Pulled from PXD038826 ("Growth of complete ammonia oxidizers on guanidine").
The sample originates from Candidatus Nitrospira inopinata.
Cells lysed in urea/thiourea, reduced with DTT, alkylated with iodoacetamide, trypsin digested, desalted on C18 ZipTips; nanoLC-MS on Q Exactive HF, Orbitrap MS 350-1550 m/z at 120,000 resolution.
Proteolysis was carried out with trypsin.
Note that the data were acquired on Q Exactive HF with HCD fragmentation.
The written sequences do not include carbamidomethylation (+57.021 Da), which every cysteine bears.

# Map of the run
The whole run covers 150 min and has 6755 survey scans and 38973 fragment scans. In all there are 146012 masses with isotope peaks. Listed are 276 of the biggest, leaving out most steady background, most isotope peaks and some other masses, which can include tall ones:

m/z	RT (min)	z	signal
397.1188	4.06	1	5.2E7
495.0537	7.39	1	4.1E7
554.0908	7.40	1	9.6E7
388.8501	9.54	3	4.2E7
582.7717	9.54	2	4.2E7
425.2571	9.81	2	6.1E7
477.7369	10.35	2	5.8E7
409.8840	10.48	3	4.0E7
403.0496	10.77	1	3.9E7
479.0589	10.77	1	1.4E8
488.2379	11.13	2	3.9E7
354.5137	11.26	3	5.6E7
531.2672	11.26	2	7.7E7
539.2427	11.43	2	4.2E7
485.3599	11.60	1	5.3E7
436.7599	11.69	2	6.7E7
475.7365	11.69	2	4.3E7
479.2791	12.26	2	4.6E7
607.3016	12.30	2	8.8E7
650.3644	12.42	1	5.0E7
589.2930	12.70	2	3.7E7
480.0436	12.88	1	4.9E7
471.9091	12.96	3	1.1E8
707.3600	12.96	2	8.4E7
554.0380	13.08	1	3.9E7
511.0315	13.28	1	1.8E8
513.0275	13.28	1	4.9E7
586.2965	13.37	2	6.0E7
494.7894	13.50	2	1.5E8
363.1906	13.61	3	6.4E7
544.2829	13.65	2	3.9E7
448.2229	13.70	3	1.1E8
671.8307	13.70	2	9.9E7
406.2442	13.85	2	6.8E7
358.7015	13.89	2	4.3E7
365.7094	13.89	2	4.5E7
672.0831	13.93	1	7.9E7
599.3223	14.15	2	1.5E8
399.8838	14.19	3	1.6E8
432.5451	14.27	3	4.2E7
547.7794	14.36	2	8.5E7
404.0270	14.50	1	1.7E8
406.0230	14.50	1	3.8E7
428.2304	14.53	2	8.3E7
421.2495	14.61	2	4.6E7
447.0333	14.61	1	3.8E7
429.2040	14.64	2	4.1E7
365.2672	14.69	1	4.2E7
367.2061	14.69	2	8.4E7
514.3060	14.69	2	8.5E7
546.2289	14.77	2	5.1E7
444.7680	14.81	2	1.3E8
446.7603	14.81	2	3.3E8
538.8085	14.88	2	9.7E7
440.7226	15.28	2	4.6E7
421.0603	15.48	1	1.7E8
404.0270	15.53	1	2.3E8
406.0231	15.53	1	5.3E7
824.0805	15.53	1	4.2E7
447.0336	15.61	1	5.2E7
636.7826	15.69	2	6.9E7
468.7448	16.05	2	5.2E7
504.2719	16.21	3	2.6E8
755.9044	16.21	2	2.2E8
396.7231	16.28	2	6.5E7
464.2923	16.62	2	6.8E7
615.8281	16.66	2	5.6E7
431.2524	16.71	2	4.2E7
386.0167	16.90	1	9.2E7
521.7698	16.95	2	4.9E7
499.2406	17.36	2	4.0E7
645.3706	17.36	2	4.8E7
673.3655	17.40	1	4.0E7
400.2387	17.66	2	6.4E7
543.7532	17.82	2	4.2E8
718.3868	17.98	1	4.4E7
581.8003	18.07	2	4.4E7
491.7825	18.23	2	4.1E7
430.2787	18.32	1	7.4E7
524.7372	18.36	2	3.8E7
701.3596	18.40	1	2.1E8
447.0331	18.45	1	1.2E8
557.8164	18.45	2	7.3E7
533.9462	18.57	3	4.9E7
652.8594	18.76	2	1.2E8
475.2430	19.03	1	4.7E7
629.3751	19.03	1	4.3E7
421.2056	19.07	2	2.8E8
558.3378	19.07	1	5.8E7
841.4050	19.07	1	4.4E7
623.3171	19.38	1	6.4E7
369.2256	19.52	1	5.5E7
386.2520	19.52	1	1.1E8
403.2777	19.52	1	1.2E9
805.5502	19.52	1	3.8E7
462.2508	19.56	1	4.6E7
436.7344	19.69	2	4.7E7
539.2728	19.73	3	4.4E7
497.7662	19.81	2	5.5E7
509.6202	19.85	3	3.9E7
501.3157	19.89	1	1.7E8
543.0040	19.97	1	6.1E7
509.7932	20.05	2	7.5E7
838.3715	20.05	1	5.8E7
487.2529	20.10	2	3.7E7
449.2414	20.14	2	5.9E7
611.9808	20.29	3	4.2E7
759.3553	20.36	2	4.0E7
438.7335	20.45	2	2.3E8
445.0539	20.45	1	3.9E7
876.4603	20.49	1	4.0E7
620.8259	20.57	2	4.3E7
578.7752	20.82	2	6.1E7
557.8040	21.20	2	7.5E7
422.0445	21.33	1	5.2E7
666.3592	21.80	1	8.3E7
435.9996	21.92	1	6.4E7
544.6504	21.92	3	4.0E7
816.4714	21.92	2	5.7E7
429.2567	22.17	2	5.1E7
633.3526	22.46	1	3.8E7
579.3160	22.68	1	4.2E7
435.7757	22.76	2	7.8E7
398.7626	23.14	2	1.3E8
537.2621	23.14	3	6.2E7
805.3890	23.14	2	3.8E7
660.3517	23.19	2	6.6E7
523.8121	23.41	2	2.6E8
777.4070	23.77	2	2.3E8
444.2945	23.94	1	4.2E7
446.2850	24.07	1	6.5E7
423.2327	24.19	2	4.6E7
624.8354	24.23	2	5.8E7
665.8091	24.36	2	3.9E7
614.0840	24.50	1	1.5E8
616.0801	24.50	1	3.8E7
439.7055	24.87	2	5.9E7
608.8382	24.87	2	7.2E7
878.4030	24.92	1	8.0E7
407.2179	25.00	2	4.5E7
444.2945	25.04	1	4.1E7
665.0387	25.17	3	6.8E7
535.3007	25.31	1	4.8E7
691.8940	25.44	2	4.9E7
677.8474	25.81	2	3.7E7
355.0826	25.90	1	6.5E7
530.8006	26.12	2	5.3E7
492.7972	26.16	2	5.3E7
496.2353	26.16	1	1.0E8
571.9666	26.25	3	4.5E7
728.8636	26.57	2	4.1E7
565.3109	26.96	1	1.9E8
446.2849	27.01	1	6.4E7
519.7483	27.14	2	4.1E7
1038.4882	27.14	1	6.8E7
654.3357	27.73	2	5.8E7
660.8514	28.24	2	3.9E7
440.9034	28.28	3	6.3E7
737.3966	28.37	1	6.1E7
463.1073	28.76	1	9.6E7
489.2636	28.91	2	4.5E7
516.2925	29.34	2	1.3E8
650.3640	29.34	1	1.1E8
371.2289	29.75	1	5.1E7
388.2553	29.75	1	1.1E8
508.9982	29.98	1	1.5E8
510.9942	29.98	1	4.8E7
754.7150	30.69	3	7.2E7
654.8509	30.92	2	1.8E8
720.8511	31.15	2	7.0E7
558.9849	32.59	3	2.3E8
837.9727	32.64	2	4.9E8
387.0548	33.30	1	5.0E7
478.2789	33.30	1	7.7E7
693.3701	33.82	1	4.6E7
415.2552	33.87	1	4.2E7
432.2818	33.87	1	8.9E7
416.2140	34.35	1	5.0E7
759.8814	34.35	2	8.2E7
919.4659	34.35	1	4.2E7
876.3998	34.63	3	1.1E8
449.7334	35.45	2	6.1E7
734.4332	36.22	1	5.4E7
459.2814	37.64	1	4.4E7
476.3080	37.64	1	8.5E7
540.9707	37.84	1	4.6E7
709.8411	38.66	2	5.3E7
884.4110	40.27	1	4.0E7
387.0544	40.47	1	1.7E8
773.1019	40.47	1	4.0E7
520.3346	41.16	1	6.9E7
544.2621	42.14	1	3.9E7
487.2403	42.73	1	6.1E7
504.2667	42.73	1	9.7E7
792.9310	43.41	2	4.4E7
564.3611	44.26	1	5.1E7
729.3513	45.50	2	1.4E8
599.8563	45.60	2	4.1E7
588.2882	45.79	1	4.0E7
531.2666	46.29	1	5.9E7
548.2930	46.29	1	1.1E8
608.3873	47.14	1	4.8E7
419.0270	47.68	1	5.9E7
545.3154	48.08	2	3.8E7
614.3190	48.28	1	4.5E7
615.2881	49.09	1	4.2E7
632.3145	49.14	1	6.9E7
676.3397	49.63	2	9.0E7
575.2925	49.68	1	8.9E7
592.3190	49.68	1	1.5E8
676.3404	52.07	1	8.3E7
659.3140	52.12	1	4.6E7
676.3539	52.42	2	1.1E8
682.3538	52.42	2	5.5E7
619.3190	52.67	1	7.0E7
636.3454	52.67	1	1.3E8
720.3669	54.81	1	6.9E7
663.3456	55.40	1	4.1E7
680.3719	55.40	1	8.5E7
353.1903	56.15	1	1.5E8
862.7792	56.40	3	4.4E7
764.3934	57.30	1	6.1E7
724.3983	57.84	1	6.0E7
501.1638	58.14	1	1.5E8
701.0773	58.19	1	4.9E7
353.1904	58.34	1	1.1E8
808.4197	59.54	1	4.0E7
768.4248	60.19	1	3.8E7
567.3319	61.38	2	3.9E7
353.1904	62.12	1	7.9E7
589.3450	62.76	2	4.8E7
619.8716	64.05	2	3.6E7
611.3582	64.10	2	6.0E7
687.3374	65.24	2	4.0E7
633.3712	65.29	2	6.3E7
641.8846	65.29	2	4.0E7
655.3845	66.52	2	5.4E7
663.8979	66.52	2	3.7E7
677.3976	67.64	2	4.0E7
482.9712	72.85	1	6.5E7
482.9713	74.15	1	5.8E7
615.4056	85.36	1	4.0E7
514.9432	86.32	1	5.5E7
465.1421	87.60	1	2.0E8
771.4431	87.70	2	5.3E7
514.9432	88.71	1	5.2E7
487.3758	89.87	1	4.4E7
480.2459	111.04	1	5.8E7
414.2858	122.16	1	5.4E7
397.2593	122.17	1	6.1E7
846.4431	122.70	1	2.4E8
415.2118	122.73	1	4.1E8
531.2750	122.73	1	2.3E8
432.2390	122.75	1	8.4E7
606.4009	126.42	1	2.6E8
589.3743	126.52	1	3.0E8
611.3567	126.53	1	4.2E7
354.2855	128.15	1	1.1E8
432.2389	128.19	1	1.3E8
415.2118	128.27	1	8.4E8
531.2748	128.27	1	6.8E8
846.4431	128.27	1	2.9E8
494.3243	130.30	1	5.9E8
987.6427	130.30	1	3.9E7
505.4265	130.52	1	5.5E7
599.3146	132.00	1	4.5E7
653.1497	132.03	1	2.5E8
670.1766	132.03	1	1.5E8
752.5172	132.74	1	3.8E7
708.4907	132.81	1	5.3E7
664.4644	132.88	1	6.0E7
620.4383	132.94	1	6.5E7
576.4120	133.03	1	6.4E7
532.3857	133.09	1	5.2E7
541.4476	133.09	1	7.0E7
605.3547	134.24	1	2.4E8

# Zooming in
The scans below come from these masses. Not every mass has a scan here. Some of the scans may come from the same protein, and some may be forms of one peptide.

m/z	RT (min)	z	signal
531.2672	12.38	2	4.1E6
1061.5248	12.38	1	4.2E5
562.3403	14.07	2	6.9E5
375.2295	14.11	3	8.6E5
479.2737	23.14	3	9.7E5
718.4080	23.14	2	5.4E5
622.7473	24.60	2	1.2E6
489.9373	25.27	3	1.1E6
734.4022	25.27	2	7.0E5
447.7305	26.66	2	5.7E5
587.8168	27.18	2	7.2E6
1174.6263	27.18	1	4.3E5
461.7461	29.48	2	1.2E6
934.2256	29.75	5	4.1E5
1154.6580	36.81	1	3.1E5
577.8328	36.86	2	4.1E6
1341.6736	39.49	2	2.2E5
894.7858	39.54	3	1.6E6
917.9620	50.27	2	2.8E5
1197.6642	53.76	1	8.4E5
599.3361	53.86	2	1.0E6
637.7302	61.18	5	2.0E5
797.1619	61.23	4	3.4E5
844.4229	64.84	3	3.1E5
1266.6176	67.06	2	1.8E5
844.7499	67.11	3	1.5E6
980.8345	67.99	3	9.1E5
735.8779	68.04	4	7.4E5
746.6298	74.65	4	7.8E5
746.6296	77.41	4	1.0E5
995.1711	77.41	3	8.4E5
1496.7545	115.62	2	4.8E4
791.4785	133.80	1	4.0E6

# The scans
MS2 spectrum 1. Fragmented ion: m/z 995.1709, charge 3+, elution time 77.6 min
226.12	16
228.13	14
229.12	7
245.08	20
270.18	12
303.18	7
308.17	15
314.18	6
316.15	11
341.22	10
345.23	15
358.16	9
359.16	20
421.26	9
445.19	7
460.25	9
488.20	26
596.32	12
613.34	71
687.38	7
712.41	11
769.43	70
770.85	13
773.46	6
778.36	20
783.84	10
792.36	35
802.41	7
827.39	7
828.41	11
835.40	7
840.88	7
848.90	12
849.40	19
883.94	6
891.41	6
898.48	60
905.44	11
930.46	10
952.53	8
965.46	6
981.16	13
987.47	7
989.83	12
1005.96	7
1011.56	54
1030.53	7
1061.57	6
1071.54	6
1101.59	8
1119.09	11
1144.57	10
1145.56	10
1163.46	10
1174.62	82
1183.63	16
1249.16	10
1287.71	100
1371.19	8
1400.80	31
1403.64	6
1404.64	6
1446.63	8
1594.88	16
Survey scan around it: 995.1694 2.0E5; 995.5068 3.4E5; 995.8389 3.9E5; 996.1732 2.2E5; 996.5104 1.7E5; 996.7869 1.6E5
Sequences that fit:
1. [+43.0058]-SIDEMKDADDLIGHILYLEGVPNVQR (fairly high)
Protein: Bacterioferritin (bfr, A0A0S4KQW1, Candidatus Nitrospira)
Fragment ions: 303.18 -> y2 +QR, 613.34 -> y5 +PNV, 712.41 -> y6 +V, 769.43 -> y7 +G, 898.48 -> y8 +E, 1011.56 -> y9 +L, 1174.62 -> y10 +Y, 1287.71 -> y11 +L, 1400.80 -> y12 +I, 1594.88 -> y14 +GH, 1061.57 -> y19(2+), 1119.09 -> y20(2+) +D, 359.16 -> b3 +[+43.0058]-SID, 488.20 -> b4 +E, 1163.46 -> b10, 1446.63 -> b13 +LIG, 792.36 -> b14(2+) +H, 848.90 -> b15(2+) +I, 905.44 -> b16(2+) +L, 596.32 -> y5-NH3, 226.12 -> b2-H2O, 783.84 -> b14-NH3(2+), 228.13 -> internal-VQ, 229.12 -> internal-ID, 245.08 -> internal-DE, 308.17 -> internal-IGH, 358.16 -> internal-IDE, 421.26 -> internal-LIGH, 849.40 -> b15(2+) 13C

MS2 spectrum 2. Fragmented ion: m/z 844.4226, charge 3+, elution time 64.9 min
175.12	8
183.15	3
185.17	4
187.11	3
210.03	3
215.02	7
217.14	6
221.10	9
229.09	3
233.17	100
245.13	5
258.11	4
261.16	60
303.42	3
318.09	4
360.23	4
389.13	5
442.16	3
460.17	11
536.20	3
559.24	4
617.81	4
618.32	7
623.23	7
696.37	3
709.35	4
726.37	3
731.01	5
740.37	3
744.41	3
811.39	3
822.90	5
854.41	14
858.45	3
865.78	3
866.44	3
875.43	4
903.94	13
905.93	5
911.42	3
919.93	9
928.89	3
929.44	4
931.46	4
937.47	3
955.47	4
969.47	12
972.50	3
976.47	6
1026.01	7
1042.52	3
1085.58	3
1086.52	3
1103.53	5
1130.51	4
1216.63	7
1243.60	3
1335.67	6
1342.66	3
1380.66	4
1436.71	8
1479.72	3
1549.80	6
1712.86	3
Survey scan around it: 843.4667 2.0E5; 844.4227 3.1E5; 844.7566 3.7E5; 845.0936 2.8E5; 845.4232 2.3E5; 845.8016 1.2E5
Sequences that fit:
1. FLVSDDAAYITGHVLHVNGGMLMA (fairly high)
Protein: 3-oxoacyl-[acyl-carrier-protein] reductase (fabG, A0A0S4KU73, Candidatus Nitrospira)
Fragment ions: 221.10 -> y2 +MA, 929.44 -> y9, 1042.52 -> y10 +L, 1335.67 -> y13 +GHV, 1436.71 -> y14 +T, 1549.80 -> y15 +I, 1712.86 -> y16 +Y, 1086.52 -> y21(2+), 261.16 -> b2 +FL, 360.23 -> b3 +V, 233.17 -> a2, 187.11 -> internal-VS, 217.14 -> internal-ML-CO, 229.09 -> internal-NGG, 245.13 -> internal-ML, 258.11 -> internal-DAA, 318.09 -> internal-SDD, 389.13 -> internal-SDDA

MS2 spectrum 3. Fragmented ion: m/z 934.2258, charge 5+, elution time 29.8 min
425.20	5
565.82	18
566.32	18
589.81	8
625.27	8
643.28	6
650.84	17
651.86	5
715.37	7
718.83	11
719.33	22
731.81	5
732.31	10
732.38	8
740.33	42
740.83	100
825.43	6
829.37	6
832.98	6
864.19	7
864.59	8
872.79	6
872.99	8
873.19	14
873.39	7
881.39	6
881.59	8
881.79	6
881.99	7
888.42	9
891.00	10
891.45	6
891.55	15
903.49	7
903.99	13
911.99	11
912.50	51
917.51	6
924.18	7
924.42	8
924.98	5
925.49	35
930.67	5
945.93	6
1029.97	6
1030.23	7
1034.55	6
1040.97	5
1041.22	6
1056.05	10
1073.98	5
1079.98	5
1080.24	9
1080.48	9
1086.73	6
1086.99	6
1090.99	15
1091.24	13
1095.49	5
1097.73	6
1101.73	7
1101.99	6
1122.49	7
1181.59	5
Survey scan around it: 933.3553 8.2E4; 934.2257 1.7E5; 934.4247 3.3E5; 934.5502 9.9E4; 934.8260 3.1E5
Sequences that fit: no reliable match

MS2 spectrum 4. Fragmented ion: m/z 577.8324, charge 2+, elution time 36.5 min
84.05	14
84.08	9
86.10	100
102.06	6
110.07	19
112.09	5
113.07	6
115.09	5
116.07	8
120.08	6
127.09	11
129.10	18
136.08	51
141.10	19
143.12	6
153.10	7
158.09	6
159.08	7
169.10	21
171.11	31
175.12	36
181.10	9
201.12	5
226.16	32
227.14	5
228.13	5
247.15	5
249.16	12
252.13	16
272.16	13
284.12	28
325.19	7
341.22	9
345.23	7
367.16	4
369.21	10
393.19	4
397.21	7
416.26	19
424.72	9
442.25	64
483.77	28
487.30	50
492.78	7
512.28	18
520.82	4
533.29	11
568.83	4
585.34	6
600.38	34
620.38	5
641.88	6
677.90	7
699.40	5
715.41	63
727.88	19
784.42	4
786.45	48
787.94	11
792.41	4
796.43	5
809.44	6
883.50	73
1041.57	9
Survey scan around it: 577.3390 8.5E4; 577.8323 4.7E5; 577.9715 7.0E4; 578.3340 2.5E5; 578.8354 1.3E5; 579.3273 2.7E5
Sequences that fit:
1. LGTPADIAAAVR (high)
Protein: 3-oxoacyl-[acyl-carrier-protein] reductase (fabG, A0A0S4KU73, Candidatus Nitrospira)
Fragment ions: 175.12 -> y1 +R, 345.23 -> y3 +AV, 416.26 -> y4 +A, 487.30 -> y5 +A, 600.38 -> y6 +I, 715.41 -> y7 +D, 786.45 -> y8 +A, 883.50 -> y9 +P, 442.25 -> y9(2+), 492.78 -> y10(2+) +T, 1041.57 -> y11 +G, 171.11 -> b2 +LG, 272.16 -> b3 +T, 369.21 -> b4 +P, 158.09 -> y1-NH3, 483.77 -> y10-H2O(2+), 512.28 -> y11-H2O(2+), 153.10 -> b2-H2O, 143.12 -> a2, 341.22 -> a4, 568.83 -> p-H2O(2+), 141.10 -> internal-PA-CO, 159.08 -> internal-GT, 169.10 -> internal-PA, 284.12 -> internal-PAD, 397.21 -> internal-PADI, 86.10 -> imm(L/I), 112.09 -> imm(R-NH3)

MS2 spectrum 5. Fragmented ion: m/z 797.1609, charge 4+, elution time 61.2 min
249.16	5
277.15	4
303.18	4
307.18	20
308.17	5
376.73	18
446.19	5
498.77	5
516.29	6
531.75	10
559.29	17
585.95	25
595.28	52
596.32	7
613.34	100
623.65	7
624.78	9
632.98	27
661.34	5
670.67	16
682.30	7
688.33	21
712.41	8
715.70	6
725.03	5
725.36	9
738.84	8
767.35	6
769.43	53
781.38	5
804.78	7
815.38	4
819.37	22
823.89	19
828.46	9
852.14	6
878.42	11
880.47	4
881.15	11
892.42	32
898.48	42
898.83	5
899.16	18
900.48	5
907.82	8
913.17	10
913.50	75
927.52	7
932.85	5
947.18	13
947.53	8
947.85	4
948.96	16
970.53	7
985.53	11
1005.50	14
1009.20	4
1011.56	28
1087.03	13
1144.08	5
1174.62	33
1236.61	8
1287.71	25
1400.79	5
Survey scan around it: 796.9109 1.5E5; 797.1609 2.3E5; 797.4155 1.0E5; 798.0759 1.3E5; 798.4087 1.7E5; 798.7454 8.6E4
Sequences that fit:
1. SRSIDEMKDADDLIGHILYLEGVPNVQR as its M+2 isotope (high)
Protein: Bacterioferritin (bfr, A0A0S4KQW1, Candidatus Nitrospira)
Fragment ions: 303.18 -> y2 +QR, 516.29 -> y4 +NV, 613.34 -> y5 +P, 307.18 -> y5(2+), 712.41 -> y6 +V, 769.43 -> y7 +G, 898.48 -> y8 +E, 1011.56 -> y9 +L, 1174.62 -> y10 +Y, 1287.71 -> y11 +L, 1400.79 -> y12 +I, 559.29 -> b5, 688.33 -> b6 +E, 819.37 -> b7 +M, 531.75 -> b9(2+) +KD, 624.78 -> b11(2+) +AD, 682.30 -> b12(2+) +D, 738.84 -> b13(2+) +L, 823.89 -> b15(2+) +IG, 892.42 -> b16(2+) +H, 595.28 -> b16(3+), 948.96 -> b17(2+) +I, 632.98 -> b17(3+), 1005.50 -> b18(2+) +L, 670.67 -> b18(3+), 1087.03 -> b19(2+) +Y, 725.03 -> b19(3+), 1236.61 -> b22(2+) +LEG, 596.32 -> y5-NH3, 880.47 -> y8-H2O, 815.38 -> b15-NH3(2+), 249.16 -> internal-LY-CO, 277.15 -> internal-LY, 308.17 -> internal-IGH, 725.36 -> b19(3+) 13C

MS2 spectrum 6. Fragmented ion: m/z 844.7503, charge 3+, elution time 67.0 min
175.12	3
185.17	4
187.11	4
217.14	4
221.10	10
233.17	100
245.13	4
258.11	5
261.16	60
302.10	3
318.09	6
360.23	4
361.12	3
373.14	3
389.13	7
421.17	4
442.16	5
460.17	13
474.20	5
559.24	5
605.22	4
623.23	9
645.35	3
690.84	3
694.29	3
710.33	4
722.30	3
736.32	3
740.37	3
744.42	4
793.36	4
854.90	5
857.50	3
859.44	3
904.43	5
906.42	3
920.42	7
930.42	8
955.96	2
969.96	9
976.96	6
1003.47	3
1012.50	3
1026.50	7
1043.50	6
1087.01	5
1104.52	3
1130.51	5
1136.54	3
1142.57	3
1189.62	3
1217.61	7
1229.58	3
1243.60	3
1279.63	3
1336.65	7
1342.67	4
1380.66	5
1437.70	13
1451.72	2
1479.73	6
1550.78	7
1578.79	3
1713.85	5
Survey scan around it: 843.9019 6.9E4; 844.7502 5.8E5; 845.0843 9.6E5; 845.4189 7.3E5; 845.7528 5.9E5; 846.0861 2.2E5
Compared with scan 2, this peptide measures about 0.98 Da heavier. Recurring here: scan 2's b2, b3 and y2. Shifted by that mass: that scan's y9 to 930.42, y10 to 1043.50, y13 to 1336.65, y14 to 1437.70, y15 to 1550.78.
Sequences that fit:
1. FLVSDDAAYITGHVLHVN[+0.9840]GGMLMA (fairly high)
Protein: 3-oxoacyl-[acyl-carrier-protein] reductase (fabG, A0A0S4KU73, Candidatus Nitrospira)
Fragment ions: 221.10 -> y2 +MA, 694.29 -> y7, 793.36 -> y8 +V, 930.42 -> y9 +H, 1043.50 -> y10 +L, 1142.57 -> y11 +V, 1279.63 -> y12 +H, 1336.65 -> y13 +G, 1437.70 -> y14 +T, 1550.78 -> y15 +I, 1713.85 -> y16 +Y, 1087.01 -> y21(2+), 1136.54 -> y22(2+) +V, 261.16 -> b2 +FL, 360.23 -> b3 +V, 976.96 -> y19-H2O(2+), 233.17 -> a2, 187.11 -> internal-VS, 217.14 -> internal-ML-CO, 245.13 -> internal-ML, 258.11 -> internal-DAA, 302.10 -> internal-DDA, 318.09 -> internal-SDD, 361.12 -> internal-N[+0.9840]GGM, 373.14 -> internal-DDAA, 389.13 -> internal-SDDA, 421.17 -> internal-DAAY

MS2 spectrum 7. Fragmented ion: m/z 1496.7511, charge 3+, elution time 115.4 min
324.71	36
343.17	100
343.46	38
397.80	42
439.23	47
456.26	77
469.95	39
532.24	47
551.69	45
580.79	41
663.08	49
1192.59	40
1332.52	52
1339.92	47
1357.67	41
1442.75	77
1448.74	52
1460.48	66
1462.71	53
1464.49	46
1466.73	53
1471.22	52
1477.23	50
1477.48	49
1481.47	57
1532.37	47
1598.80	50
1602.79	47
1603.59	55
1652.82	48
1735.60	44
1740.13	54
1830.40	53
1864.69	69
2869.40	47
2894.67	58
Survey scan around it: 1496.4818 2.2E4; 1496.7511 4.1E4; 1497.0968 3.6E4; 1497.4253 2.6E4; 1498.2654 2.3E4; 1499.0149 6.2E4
Sequences that fit: not identified

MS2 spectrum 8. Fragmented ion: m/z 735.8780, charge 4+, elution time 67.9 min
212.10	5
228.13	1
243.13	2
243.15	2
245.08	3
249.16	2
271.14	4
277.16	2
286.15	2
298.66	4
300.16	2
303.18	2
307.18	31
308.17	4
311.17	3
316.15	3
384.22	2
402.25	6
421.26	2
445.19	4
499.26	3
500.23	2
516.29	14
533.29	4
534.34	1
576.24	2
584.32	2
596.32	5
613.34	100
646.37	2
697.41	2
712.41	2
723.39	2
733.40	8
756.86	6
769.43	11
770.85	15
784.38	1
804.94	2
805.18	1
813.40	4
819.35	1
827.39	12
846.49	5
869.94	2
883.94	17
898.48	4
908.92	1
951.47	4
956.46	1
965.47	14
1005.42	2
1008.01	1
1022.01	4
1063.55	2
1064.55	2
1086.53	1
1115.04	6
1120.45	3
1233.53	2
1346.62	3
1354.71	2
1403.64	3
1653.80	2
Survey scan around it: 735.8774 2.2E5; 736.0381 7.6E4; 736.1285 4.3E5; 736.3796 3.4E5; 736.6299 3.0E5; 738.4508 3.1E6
Compared with scan 1, this peptide measures about 43.01 Da lighter. Recurring here: that scan's y2, y5, y6, y7 and y8. Moved by the same mass, divided by the ion's charge: that scan's b3 to 316.15, b4 to 445.19, b10 to 1120.45, b13 to 1403.64, b14(2+) to 770.85.
Sequences that fit:
1. SIDEMKDADDLIGHILYLEGVPNVQR (high)
Protein: Bacterioferritin (bfr, A0A0S4KQW1, Candidatus Nitrospira)
Fragment ions: 303.18 -> y2 +QR, 402.25 -> y3 +V, 516.29 -> y4 +N, 613.34 -> y5 +P, 307.18 -> y5(2+), 712.41 -> y6 +V, 769.43 -> y7 +G, 898.48 -> y8 +E, 316.15 -> b3 +SID, 445.19 -> b4 +E, 576.24 -> b5 +M, 819.35 -> b7 +KD, 1005.42 -> b9 +AD, 1120.45 -> b10 +D, 1233.53 -> b11 +L, 1346.62 -> b12 +I, 1403.64 -> b13 +G, 770.85 -> b14(2+) +H, 827.39 -> b15(2+) +I, 883.94 -> b16(2+) +L, 965.47 -> b17(2+) +Y, 1022.01 -> b18(2+) +L, 1086.53 -> b19(2+) +E, 1115.04 -> b20(2+) +G, 286.15 -> y2-NH3, 499.26 -> y4-NH3, 596.32 -> y5-NH3, 298.66 -> y5-NH3(2+), 956.46 -> b17-H2O(2+), 212.10 -> internal-PN, 228.13 -> internal-VQ, 243.13 -> internal-LE, 245.08 -> internal-DE, 249.16 -> internal-LY-CO, 277.16 -> internal-LY, 300.16 -> internal-LEG, 308.17 -> internal-IGH, 311.17 -> internal-VPN, 421.26 -> internal-LIGH

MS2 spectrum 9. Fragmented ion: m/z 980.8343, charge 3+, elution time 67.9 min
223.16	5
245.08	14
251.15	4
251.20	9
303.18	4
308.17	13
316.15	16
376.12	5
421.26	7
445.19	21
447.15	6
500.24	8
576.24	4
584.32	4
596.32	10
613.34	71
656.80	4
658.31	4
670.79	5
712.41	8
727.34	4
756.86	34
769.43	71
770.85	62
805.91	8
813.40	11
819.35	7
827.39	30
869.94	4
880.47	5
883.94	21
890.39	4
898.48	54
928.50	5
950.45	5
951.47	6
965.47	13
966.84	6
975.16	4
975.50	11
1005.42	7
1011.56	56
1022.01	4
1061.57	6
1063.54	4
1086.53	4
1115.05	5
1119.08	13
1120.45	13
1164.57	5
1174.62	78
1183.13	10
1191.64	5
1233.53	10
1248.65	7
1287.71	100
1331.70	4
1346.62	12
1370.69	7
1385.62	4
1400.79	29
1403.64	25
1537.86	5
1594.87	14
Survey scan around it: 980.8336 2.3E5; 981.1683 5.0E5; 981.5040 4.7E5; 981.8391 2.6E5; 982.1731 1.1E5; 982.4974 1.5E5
The same neutral mass as scan 8, at another charge and at about the same time. The peaks in common include that scan's b18(2+), b19(2+), b20(2+), y2, y5, y6, y7 and y8.
Sequences that fit:
1. SIDEMKDADDLIGHILYLEGVPNVQR (high)
Protein: Bacterioferritin (bfr, A0A0S4KQW1, Candidatus Nitrospira)
Fragment ions: 303.18 -> y2 +QR, 613.34 -> y5 +PNV, 712.41 -> y6 +V, 769.43 -> y7 +G, 898.48 -> y8 +E, 1011.56 -> y9 +L, 1174.62 -> y10 +Y, 1287.71 -> y11 +L, 1400.79 -> y12 +I, 1537.86 -> y13 +H, 1594.87 -> y14 +G, 1061.57 -> y19(2+), 1119.08 -> y20(2+) +D, 1183.13 -> y21(2+) +K, 1248.65 -> y22(2+) +M, 1370.69 -> y24(2+) +DE, 316.15 -> b3 +SID, 445.19 -> b4 +E, 576.24 -> b5 +M, 819.35 -> b7 +KD, 890.39 -> b8 +A, 1005.42 -> b9 +D, 1120.45 -> b10 +D, 1233.53 -> b11 +L, 1346.62 -> b12 +I, 1403.64 -> b13 +G, 770.85 -> b14(2+) +H, 827.39 -> b15(2+) +I, 883.94 -> b16(2+) +L, 965.47 -> b17(2+) +Y, 1022.01 -> b18(2+) +L, 1086.53 -> b19(2+) +E, 1115.05 -> b20(2+) +G, 1164.57 -> b21(2+) +V, 596.32 -> y5-NH3, 880.47 -> y8-H2O, 1385.62 -> b13-H2O, 975.16 -> p-NH3(3+), 223.16 -> internal-HI-CO, 245.08 -> internal-DE, 251.15 -> internal-HI, 308.17 -> internal-IGH, 376.12 -> internal-DEM, 421.26 -> internal-LIGH, 975.50 -> p-NH3(3+) 13C

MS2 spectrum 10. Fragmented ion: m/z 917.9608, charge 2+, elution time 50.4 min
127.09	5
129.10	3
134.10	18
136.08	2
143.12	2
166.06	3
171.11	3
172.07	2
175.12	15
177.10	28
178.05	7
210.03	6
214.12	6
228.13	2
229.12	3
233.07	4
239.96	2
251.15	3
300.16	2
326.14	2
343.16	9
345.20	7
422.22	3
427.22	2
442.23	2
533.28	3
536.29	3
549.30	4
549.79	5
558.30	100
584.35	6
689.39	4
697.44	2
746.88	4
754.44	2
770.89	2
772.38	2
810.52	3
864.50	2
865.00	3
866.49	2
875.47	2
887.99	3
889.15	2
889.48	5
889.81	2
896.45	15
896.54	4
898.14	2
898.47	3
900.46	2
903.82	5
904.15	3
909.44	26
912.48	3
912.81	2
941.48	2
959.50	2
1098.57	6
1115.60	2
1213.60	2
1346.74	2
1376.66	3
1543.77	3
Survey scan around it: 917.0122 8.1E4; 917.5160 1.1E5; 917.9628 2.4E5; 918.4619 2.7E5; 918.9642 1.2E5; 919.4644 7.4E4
Sequences that fit: not identified

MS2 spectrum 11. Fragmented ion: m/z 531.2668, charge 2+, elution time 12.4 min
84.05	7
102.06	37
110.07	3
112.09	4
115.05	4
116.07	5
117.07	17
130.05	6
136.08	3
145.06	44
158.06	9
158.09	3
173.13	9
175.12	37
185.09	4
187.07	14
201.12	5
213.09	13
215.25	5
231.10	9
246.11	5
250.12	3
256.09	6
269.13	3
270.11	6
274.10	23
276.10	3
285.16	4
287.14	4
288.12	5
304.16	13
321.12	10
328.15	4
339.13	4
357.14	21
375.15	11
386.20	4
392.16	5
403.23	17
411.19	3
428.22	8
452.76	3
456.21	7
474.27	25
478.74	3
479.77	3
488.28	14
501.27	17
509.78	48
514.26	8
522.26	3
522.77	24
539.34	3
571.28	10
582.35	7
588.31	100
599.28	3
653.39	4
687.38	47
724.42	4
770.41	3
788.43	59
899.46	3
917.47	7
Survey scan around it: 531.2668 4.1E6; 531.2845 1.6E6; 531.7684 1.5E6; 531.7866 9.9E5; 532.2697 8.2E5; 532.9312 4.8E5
Sequences that fit:
1. SGETVNAVER (high)
Protein: 3-oxoacyl-[acyl-carrier-protein] reductase (fabG, A0A0S4KU73, Candidatus Nitrospira)
Fragment ions: 175.12 -> y1 +R, 304.16 -> y2 +E, 403.23 -> y3 +V, 474.27 -> y4 +A, 588.31 -> y5 +N, 687.38 -> y6 +V, 788.43 -> y7 +T, 917.47 -> y8 +E, 145.06 -> b2 +SG, 274.10 -> b3 +E, 375.15 -> b4 +T, 158.09 -> y1-NH3, 287.14 -> y2-NH3, 386.20 -> y3-NH3, 571.28 -> y5-NH3, 770.41 -> y7-H2O, 899.46 -> y8-H2O, 478.74 -> y9-H2O(2+), 256.09 -> b3-H2O, 357.14 -> b4-H2O, 456.21 -> b5-H2O, 117.07 -> a2, 246.11 -> a3, 522.26 -> p-H2O(2+), 173.13 -> internal-TV-CO, 187.07 -> internal-GE, 201.12 -> internal-TV, 213.09 -> internal-ET-H2O, 231.10 -> internal-ET, 270.11 -> internal-GET-H2O, 285.16 -> internal-VNA, 288.12 -> internal-GET, 84.05 -> imm(E-H2O), 102.06 -> imm(E), 112.09 -> imm(R-NH3)

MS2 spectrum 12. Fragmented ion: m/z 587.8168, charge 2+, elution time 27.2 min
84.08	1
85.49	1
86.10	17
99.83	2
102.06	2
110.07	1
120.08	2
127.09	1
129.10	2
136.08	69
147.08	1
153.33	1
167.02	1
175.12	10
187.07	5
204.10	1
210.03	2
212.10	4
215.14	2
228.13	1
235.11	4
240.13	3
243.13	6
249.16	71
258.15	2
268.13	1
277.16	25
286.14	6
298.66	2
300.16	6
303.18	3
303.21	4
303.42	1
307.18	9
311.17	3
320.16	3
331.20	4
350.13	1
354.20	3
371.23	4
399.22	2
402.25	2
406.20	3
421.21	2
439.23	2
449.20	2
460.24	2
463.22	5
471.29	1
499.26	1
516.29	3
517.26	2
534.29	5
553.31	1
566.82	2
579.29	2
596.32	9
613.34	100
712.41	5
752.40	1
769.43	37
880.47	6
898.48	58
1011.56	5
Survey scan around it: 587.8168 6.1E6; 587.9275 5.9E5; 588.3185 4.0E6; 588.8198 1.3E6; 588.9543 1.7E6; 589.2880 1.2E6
Relative to scan 9, this peptide measures about 1765.86 Da lighter. The peaks in common include scan 9's y2, y5, y6, y7, y8 and y9.
Sequences that fit:
1. YLEGVPNVQR (high)
Protein: Bacterioferritin (bfr, A0A0S4KQW1, Candidatus Nitrospira)
Fragment ions: 175.12 -> y1 +R, 303.18 -> y2 +Q, 402.25 -> y3 +V, 516.29 -> y4 +N, 613.34 -> y5 +P, 307.18 -> y5(2+), 712.41 -> y6 +V, 769.43 -> y7 +G, 898.48 -> y8 +E, 1011.56 -> y9 +L, 277.16 -> b2 +YL, 406.20 -> b3 +E, 463.22 -> b4 +G, 499.26 -> y4-NH3, 596.32 -> y5-NH3, 298.66 -> y5-NH3(2+), 752.40 -> y7-NH3, 880.47 -> y8-H2O, 249.16 -> a2, 187.07 -> internal-EG, 212.10 -> internal-PN, 215.14 -> internal-LE-CO, 228.13 -> internal-VQ, 243.13 -> internal-LE, 268.13 -> internal-EGV-H2O, 286.14 -> internal-EGV, 300.16 -> internal-LEG, 311.17 -> internal-VPN, 399.22 -> internal-LEGV, 439.23 -> internal-PNVQ, 86.10 -> imm(L/I), 102.06 -> imm(E), 136.08 -> imm(Y)

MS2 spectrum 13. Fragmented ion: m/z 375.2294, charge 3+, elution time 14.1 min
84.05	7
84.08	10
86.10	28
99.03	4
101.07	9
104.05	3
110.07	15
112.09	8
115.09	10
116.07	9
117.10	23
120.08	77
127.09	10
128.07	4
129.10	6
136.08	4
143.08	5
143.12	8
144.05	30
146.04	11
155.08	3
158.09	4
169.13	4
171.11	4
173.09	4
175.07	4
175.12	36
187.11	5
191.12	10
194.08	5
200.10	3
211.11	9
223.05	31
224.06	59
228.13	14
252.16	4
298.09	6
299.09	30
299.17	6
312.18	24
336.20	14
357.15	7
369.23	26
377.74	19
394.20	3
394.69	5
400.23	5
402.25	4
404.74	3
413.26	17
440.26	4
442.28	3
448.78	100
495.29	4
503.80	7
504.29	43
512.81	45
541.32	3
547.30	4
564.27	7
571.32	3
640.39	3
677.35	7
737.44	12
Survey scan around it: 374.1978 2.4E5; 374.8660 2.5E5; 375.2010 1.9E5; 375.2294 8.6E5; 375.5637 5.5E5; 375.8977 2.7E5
Sequences that fit:
1. VQAAPVRLNR (high)
Protein: Arginine biosynthesis bifunctional protein ArgJ (argJ, A0A0S4KVR0, Candidatus Nitrospira)
Fragment ions: 175.12 -> y1 +R, 402.25 -> y3 +LN, 377.74 -> y6(2+) +PVR, 413.26 -> y7(2+) +A, 448.78 -> y8(2+) +A, 512.81 -> y9(2+) +Q, 228.13 -> b2 +VQ, 299.17 -> b3 +A, 158.09 -> y1-NH3, 541.32 -> y4-NH3, 640.39 -> y5-NH3, 737.44 -> y6-NH3, 404.74 -> y7-NH3(2+), 440.26 -> y8-NH3(2+), 504.29 -> y9-NH3(2+), 211.11 -> b2-NH3, 369.23 -> p-H2O(3+), 115.09 -> internal-AA-CO, 143.08 -> internal-AA, 200.10 -> internal-QA, 84.05 -> imm(Q-NH3), 86.10 -> imm(L/I), 101.07 -> imm(Q), 112.09 -> imm(R-NH3)

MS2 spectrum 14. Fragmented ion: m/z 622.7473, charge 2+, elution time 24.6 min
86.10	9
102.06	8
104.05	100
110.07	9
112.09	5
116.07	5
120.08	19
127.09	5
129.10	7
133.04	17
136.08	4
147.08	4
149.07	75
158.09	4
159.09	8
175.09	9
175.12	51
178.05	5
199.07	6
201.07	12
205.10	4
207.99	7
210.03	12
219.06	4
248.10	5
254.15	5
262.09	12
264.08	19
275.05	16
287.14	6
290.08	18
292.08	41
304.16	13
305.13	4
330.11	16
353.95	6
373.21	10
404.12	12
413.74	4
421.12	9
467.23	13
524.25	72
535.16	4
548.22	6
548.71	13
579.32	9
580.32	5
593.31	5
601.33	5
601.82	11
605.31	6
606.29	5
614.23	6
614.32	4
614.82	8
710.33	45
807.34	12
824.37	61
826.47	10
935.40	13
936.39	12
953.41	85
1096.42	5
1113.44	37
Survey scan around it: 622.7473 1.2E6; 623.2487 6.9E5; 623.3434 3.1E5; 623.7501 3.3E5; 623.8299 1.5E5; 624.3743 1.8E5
Sequences that fit:
1. MCENWGYER (high)
Protein: Bacterioferritin (bfr, A0A0S4KQW1, Candidatus Nitrospira)
Fragment ions: 175.12 -> y1 +R, 304.16 -> y2 +E, 467.23 -> y3 +Y, 524.25 -> y4 +G, 710.33 -> y5 +W, 824.37 -> y6 +N, 953.41 -> y7 +E, 1113.44 -> y8 +C, 292.08 -> b2 +MC, 421.12 -> b3 +E, 535.16 -> b4 +N, 158.09 -> y1-NH3, 287.14 -> y2-NH3, 807.34 -> y6-NH3, 935.40 -> y7-H2O, 936.39 -> y7-NH3, 1096.42 -> y8-NH3, 548.22 -> y8-H2O(2+), 548.71 -> y8-NH3(2+), 264.08 -> a2, 614.23 -> p-NH3(2+), 262.09 -> internal-CE-CO, 290.08 -> internal-CE, 404.12 -> internal-CEN, 102.06 -> imm(E), 104.05 -> imm(M), 112.09 -> imm(R-NH3), 133.04 -> imm(C(cam)), 136.08 -> imm(Y), 159.09 -> imm(W)

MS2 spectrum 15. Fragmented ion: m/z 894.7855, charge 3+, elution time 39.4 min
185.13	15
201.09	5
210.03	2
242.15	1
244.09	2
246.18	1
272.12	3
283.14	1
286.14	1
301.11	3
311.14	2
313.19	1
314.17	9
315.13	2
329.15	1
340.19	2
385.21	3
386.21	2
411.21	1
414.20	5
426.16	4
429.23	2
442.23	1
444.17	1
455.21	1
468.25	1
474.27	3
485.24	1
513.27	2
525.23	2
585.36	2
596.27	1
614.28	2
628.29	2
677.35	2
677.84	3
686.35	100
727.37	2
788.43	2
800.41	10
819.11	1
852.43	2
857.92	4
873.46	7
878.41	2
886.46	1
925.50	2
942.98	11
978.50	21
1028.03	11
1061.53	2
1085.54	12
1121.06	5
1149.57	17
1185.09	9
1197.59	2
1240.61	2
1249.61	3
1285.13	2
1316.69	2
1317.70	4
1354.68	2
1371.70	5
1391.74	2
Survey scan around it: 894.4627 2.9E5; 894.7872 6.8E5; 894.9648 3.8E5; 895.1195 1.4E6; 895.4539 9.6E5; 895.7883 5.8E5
Sequences that fit:
1. LAEAGADVAVADLDPGRSGETVNAVER (high)
Protein: 3-oxoacyl-[acyl-carrier-protein] reductase (fabG, A0A0S4KU73, Candidatus Nitrospira)
Fragment ions: 474.27 -> y4, 788.43 -> y7 +TVN, 1061.53 -> y10 +SGE, 1371.70 -> y13 +PGR, 686.35 -> y13(2+), 800.41 -> y15(2+) +LD, 857.92 -> y16(2+) +D, 942.98 -> y18(2+) +VA, 978.50 -> y19(2+) +A, 1028.03 -> y20(2+) +V, 1085.54 -> y21(2+) +D, 1121.06 -> y22(2+) +A, 1149.57 -> y23(2+) +G, 1185.09 -> y24(2+) +A, 1249.61 -> y25(2+) +E, 1285.13 -> y26(2+) +A, 185.13 -> b2 +LA, 314.17 -> b3 +E, 385.21 -> b4 +A, 442.23 -> b5 +G, 513.27 -> b6 +A, 628.29 -> b7 +D, 727.37 -> b8 +V, 386.21 -> y3-NH3, 1354.68 -> y13-NH3, 677.35 -> y13-H2O(2+), 677.84 -> y13-NH3(2+), 1240.61 -> y25-H2O(2+), 201.09 -> internal-AE, 242.15 -> internal-AVA, 244.09 -> internal-GAD, 272.12 -> internal-AEA, 286.14 -> internal-ADV, 315.13 -> internal-AGAD, 329.15 -> internal-AEAG, 414.20 -> internal-NAVE

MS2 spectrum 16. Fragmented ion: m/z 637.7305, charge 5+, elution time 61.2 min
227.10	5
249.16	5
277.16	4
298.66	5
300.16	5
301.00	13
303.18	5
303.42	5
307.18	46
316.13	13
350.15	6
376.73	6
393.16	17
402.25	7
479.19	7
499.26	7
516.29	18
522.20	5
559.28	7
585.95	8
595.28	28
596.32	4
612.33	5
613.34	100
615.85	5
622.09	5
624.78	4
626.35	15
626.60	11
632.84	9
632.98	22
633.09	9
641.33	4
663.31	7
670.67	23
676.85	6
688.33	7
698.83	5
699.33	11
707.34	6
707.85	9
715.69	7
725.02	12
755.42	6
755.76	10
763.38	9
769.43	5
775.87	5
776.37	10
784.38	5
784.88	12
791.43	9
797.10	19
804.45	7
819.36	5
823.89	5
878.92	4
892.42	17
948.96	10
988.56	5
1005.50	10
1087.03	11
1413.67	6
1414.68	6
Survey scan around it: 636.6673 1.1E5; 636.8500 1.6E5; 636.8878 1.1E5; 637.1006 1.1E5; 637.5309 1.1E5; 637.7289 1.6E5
Sequences that fit:
1. SRSIDEMKDADDLIGHILYLEGVPNVQR as its M+1 isotope (high)
Protein: Bacterioferritin (bfr, A0A0S4KQW1, Candidatus Nitrospira)
Fragment ions: 303.18 -> y2 +QR, 402.25 -> y3 +V, 516.29 -> y4 +N, 613.34 -> y5 +P, 307.18 -> y5(2+), 769.43 -> y7 +GV, 559.28 -> b5, 688.33 -> b6 +E, 819.36 -> b7 +M, 624.78 -> b11(2+), 823.89 -> b15(2+), 892.42 -> b16(2+) +H, 595.28 -> b16(3+), 948.96 -> b17(2+) +I, 632.98 -> b17(3+), 1005.50 -> b18(2+) +L, 670.67 -> b18(3+), 1087.03 -> b19(2+) +Y, 725.02 -> b19(3+), 499.26 -> y4-NH3, 596.32 -> y5-NH3, 298.66 -> y5-NH3(2+), 249.16 -> internal-LY-CO, 277.16 -> internal-LY, 300.16 -> internal-LEG

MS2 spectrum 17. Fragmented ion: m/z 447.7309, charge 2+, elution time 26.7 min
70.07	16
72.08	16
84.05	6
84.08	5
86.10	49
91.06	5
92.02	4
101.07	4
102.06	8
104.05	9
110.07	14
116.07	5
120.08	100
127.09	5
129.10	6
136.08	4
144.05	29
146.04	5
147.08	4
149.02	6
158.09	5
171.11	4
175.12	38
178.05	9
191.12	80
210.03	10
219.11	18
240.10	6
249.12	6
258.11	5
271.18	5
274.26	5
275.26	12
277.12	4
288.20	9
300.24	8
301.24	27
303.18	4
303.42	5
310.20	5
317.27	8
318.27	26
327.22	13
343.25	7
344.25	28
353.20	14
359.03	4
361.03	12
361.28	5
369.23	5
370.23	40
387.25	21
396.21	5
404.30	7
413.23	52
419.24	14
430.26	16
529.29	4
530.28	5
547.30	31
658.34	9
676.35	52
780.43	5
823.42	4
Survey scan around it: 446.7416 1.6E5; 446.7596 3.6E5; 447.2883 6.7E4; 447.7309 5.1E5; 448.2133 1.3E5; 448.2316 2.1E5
Sequences that fit:
1. AFEQMLR (high)
Protein: Arginine biosynthesis bifunctional protein ArgJ (argJ, A0A0S4KVR0, Candidatus Nitrospira)
Fragment ions: 175.12 -> y1 +R, 288.20 -> y2 +L, 419.24 -> y3 +M, 547.30 -> y4 +Q, 676.35 -> y5 +E, 823.42 -> y6 +F, 219.11 -> b2 +AF, 158.09 -> y1-NH3, 271.18 -> y2-NH3, 529.29 -> y4-H2O, 530.28 -> y4-NH3, 658.34 -> y5-H2O, 191.12 -> a2, 240.10 -> internal-EQ-H2O, 249.12 -> internal-FE-CO, 258.11 -> internal-EQ, 277.12 -> internal-FE, 84.05 -> imm(E-H2O), 86.10 -> imm(L/I), 101.07 -> imm(Q), 102.06 -> imm(E), 104.05 -> imm(M), 120.08 -> imm(F)

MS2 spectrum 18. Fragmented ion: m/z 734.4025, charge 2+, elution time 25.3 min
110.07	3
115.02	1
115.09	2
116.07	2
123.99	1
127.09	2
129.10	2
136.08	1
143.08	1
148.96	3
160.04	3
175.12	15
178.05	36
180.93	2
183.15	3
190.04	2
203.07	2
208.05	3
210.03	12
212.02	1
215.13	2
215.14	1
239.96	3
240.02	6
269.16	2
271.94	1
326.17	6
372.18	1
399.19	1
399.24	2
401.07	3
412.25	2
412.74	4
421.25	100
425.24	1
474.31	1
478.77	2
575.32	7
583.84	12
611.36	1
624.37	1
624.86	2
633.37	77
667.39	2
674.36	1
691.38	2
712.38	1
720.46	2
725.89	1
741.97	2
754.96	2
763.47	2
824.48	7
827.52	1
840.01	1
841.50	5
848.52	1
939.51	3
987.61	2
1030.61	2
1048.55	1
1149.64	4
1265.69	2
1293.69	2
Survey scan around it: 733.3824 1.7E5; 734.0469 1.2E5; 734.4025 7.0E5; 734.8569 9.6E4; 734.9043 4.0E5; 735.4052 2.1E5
Sequences that fit:
1. SDVPIDPNRVTVR (high)
Protein: Arginine biosynthesis bifunctional protein ArgJ (argJ, A0A0S4KVR0, Candidatus Nitrospira)
Fragment ions: 175.12 -> y1 +R, 474.31 -> y4 +VTV, 841.50 -> y7 +PNR, 421.25 -> y7(2+), 478.77 -> y8(2+) +D, 583.84 -> y10(2+) +PI, 633.37 -> y11(2+) +V, 203.07 -> b2 +SD, 399.19 -> b4 +VP, 1293.69 -> b12, 824.48 -> y7-NH3, 412.25 -> y7-H2O(2+), 412.74 -> y7-NH3(2+), 939.51 -> y8-NH3, 1149.64 -> y10-NH3, 575.32 -> y10-NH3(2+), 624.37 -> y11-H2O(2+), 624.86 -> y11-NH3(2+), 1265.69 -> a12, 725.89 -> p-NH3(2+), 326.17 -> internal-PID, 425.24 -> internal-DVPI, 667.39 -> internal-PNRVTV

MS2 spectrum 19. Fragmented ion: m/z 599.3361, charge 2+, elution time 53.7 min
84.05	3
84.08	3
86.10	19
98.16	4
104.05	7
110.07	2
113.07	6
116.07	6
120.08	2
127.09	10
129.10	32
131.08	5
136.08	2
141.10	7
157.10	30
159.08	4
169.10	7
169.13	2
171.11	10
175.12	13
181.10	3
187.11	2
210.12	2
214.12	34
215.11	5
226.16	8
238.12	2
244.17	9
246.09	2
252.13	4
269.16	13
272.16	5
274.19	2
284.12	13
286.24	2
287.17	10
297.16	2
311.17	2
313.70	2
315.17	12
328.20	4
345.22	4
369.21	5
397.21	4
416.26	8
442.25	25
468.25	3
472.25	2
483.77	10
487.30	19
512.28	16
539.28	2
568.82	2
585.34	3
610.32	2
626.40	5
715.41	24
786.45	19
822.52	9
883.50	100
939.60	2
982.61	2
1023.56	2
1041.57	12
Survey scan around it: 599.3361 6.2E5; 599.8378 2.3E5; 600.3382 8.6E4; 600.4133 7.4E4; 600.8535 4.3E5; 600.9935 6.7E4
Relative to scan 4, the neutral mass is about 43.01 Da heavier. The peaks in common include scan 4's y3, y4, y5, y7, y8, y9, y9(2+) and y11. Shifted by that mass: that scan's b2 to 214.12, b3 to 315.17.
Sequences that fit:
1. [+43.0058]-LGTPADIAAAVR (fairly high)
Protein: 3-oxoacyl-[acyl-carrier-protein] reductase (fabG, A0A0S4KU73, Candidatus Nitrospira)
Fragment ions: 175.12 -> y1 +R, 274.19 -> y2 +V, 345.22 -> y3 +A, 416.26 -> y4 +A, 487.30 -> y5 +A, 715.41 -> y7 +DI, 786.45 -> y8 +A, 883.50 -> y9 +P, 442.25 -> y9(2+), 1041.57 -> y11 +GT, 157.10 -> b1 +[+43.0058]-L, 214.12 -> b2 +G, 315.17 -> b3 +T, 328.20 -> y3-NH3, 483.77 -> y10-H2O(2+), 512.28 -> y11-H2O(2+), 297.16 -> b3-H2O, 129.10 -> a1, 287.17 -> a3, 131.08 -> internal-GT-CO, 141.10 -> internal-PA-CO, 159.08 -> internal-GT, 169.10 -> internal-PA, 171.11 -> internal-AV, 284.12 -> internal-PAD, 397.21 -> internal-PADI, 468.25 -> internal-PADIA, 539.28 -> internal-PADIAA, 86.10 -> imm(L/I)

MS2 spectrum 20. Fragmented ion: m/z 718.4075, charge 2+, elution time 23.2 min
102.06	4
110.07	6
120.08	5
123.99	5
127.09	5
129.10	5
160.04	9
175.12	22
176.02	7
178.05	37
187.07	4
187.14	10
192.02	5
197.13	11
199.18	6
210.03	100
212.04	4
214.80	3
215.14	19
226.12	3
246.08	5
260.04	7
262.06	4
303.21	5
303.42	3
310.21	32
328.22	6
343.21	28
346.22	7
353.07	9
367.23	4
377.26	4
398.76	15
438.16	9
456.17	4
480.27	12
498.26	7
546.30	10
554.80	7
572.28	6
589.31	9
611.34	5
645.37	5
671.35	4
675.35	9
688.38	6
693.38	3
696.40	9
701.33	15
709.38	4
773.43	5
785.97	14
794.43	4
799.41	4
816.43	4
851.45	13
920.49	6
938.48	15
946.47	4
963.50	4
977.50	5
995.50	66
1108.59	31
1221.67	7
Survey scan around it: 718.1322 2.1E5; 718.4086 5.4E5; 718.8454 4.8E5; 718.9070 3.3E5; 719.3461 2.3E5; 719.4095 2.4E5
Sequences that fit:
1. LTILGSGTNVHPAR (high)
Protein: Putative Ribonuclease Z (NITINOP_1214, A0A0S4KS85, Candidatus Nitrospira)
Fragment ions: 175.12 -> y1 +R, 343.21 -> y3 +PA, 480.27 -> y4 +H, 693.38 -> y6 +NV, 794.43 -> y7 +T, 851.45 -> y8 +G, 938.48 -> y9 +S, 995.50 -> y10 +G, 498.26 -> y10(2+), 1108.59 -> y11 +L, 554.80 -> y11(2+), 1221.67 -> y12 +I, 611.34 -> y12(2+), 215.14 -> b2 +LT, 328.22 -> b3 +I, 977.50 -> y10-H2O, 197.13 -> b2-H2O, 310.21 -> b3-H2O, 187.14 -> a2, 110.07 -> imm(H)

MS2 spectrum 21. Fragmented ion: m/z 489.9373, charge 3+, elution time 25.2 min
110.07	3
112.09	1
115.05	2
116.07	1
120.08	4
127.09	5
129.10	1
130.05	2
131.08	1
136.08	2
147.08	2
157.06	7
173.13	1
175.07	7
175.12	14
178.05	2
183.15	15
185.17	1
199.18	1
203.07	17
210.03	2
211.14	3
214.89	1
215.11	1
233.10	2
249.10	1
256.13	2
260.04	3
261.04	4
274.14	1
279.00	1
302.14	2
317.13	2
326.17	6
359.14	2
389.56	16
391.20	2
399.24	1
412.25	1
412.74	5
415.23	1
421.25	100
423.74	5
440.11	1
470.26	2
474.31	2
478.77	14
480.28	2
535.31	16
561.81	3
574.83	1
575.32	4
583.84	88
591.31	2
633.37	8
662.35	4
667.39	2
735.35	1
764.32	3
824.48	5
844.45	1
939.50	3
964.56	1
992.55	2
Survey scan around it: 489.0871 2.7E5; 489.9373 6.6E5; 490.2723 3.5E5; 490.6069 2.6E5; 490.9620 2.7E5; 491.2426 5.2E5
Same neutral mass as scan 18, in a different charge state and at about the same time. Shared peaks include scan 18's b2, y1, y4, y7(2+), y8(2+), y10(2+) and y11(2+).
Sequences that fit:
1. SDVPIDPNRVTVR (high)
Protein: Arginine biosynthesis bifunctional protein ArgJ (argJ, A0A0S4KVR0, Candidatus Nitrospira)
Fragment ions: 175.12 -> y1 +R, 474.31 -> y4 +VTV, 421.25 -> y7(2+) +PNR, 478.77 -> y8(2+) +D, 535.31 -> y9(2+) +I, 583.84 -> y10(2+) +P, 389.56 -> y10(3+), 633.37 -> y11(2+) +V, 203.07 -> b2 +SD, 302.14 -> b3 +V, 824.48 -> y7-NH3, 412.25 -> y7-H2O(2+), 412.74 -> y7-NH3(2+), 939.50 -> y8-NH3, 470.26 -> y8-NH3(2+), 574.83 -> y10-H2O(2+), 575.32 -> y10-NH3(2+), 175.07 -> a2, 274.14 -> a3, 183.15 -> internal-PI-CO, 211.14 -> internal-PI, 326.17 -> internal-PID, 667.39 -> internal-PNRVTV, 112.09 -> imm(R-NH3)

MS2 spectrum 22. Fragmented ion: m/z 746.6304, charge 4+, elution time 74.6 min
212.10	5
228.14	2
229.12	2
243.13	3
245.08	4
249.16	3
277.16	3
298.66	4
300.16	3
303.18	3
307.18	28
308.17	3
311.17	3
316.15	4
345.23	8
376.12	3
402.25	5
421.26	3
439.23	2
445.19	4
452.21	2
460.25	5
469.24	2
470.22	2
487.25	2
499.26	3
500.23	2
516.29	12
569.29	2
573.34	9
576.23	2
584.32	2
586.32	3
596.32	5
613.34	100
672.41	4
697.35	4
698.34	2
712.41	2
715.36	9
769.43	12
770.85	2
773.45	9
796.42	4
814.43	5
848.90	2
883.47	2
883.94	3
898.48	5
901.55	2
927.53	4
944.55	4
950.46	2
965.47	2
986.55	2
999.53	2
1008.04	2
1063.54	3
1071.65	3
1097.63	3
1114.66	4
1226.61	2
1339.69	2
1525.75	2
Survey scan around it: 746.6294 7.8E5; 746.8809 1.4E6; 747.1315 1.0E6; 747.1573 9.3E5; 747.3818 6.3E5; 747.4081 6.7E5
Sequences that fit: no reliable match

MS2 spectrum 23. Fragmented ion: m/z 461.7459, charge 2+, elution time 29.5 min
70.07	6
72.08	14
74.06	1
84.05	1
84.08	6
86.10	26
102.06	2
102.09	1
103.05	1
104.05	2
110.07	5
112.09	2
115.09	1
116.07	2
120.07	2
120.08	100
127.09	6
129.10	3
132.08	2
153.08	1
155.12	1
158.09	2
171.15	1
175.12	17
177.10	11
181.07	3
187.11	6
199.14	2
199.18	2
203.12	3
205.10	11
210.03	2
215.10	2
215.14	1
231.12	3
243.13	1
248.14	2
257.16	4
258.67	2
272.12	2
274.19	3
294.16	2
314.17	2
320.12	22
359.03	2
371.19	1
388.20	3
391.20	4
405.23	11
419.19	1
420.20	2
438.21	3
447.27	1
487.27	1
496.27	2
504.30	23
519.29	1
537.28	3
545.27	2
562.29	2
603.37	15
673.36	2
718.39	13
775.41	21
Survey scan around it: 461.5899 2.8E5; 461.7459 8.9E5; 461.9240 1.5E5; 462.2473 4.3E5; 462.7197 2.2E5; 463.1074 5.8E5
Sequences that fit:
1. FGDVVMVR (high)
Protein: Arginine biosynthesis bifunctional protein ArgJ (argJ, A0A0S4KVR0, Candidatus Nitrospira)
Fragment ions: 175.12 -> y1 +R, 274.19 -> y2 +V, 405.23 -> y3 +M, 504.30 -> y4 +V, 603.37 -> y5 +V, 718.39 -> y6 +D, 775.41 -> y7 +G, 205.10 -> b2 +FG, 320.12 -> b3 +D, 419.19 -> b4 +V, 158.09 -> y1-NH3, 257.16 -> y2-NH3, 388.20 -> y3-NH3, 487.27 -> y4-NH3, 177.10 -> a2, 391.20 -> a4, 171.15 -> internal-VV-CO, 187.11 -> internal-DV-CO, 199.14 -> internal-VV, 203.12 -> internal-VM-CO, 215.10 -> internal-DV, 231.12 -> internal-VM, 272.12 -> internal-GDV, 314.17 -> internal-DVV, 371.19 -> internal-GDVV, 72.08 -> imm(V), 104.05 -> imm(M), 112.09 -> imm(R-NH3), 120.08 -> imm(F)

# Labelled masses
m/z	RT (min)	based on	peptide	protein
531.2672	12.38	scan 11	SGETVNAVER	fabG
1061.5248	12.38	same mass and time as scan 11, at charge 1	SGETVNAVER	fabG
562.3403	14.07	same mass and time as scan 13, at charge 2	VQAAPVRLNR	argJ
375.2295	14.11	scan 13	VQAAPVRLNR	argJ
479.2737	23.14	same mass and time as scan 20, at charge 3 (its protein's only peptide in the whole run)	LTILGSGTNVHPAR	Putative Ribonuclease Z (A0A0S4KS85) (rests on one peptide)
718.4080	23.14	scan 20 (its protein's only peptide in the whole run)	LTILGSGTNVHPAR	Putative Ribonuclease Z (A0A0S4KS85) (rests on one peptide)
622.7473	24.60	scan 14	MCENWGYER	bfr
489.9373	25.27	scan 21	SDVPIDPNRVTVR	argJ
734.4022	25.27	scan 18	SDVPIDPNRVTVR	argJ
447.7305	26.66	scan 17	AFEQMLR	argJ
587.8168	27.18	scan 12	YLEGVPNVQR	bfr
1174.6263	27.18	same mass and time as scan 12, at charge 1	YLEGVPNVQR	bfr
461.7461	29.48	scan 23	FGDVVMVR	argJ
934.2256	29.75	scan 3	unknown	-
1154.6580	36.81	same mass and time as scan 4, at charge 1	LGTPADIAAAVR	fabG
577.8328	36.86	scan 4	LGTPADIAAAVR	fabG
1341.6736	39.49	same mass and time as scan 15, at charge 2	LAEAGADVAVADLDPGRSGETVNAVER	fabG
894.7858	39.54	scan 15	LAEAGADVAVADLDPGRSGETVNAVER	fabG
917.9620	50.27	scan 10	unknown	-
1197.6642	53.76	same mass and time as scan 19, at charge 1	[+43.0058]-LGTPADIAAAVR	fabG
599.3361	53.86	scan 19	[+43.0058]-LGTPADIAAAVR	fabG
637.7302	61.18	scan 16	SRSIDEMKDADDLIGHILYLEGVPNVQR as its M+1 isotope	bfr
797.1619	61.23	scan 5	SRSIDEMKDADDLIGHILYLEGVPNVQR as its M+2 isotope	bfr
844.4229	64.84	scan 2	FLVSDDAAYITGHVLHVNGGMLMA	fabG
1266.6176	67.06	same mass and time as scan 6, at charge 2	FLVSDDAAYITGHVLHVN[+0.9840]GGMLMA	fabG
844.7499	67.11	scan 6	FLVSDDAAYITGHVLHVN[+0.9840]GGMLMA	fabG
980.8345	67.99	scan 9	SIDEMKDADDLIGHILYLEGVPNVQR	bfr
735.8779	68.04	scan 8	SIDEMKDADDLIGHILYLEGVPNVQR	bfr
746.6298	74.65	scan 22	unknown	-
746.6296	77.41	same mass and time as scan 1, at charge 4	[+43.0058]-SIDEMKDADDLIGHILYLEGVPNVQR	bfr
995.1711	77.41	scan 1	[+43.0058]-SIDEMKDADDLIGHILYLEGVPNVQR	bfr
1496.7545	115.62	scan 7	unknown	-
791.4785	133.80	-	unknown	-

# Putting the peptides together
- Scans 1, 5, 8, 9, 12, 14 and 16: 4 peptides of Bacterioferritin (bfr, A0A0S4KQW1, Candidatus Nitrospira). These scans cover residues 31-39 and 46-73 of its 158 residues.
- Scans 2, 4, 6, 11, 15 and 19: 4 peptides of 3-oxoacyl-[acyl-carrier-protein] reductase (fabG, A0A0S4KU73, Candidatus Nitrospira). These scans cover residues 27-53 and 214-249 of its 249 residues.
- Scans 13, 17, 18, 21 and 23: 4 peptides of Arginine biosynthesis bifunctional protein ArgJ (argJ, A0A0S4KVR0, Candidatus Nitrospira). These scans cover residues 67-76, 268-274 and 342-362 of its 417 residues.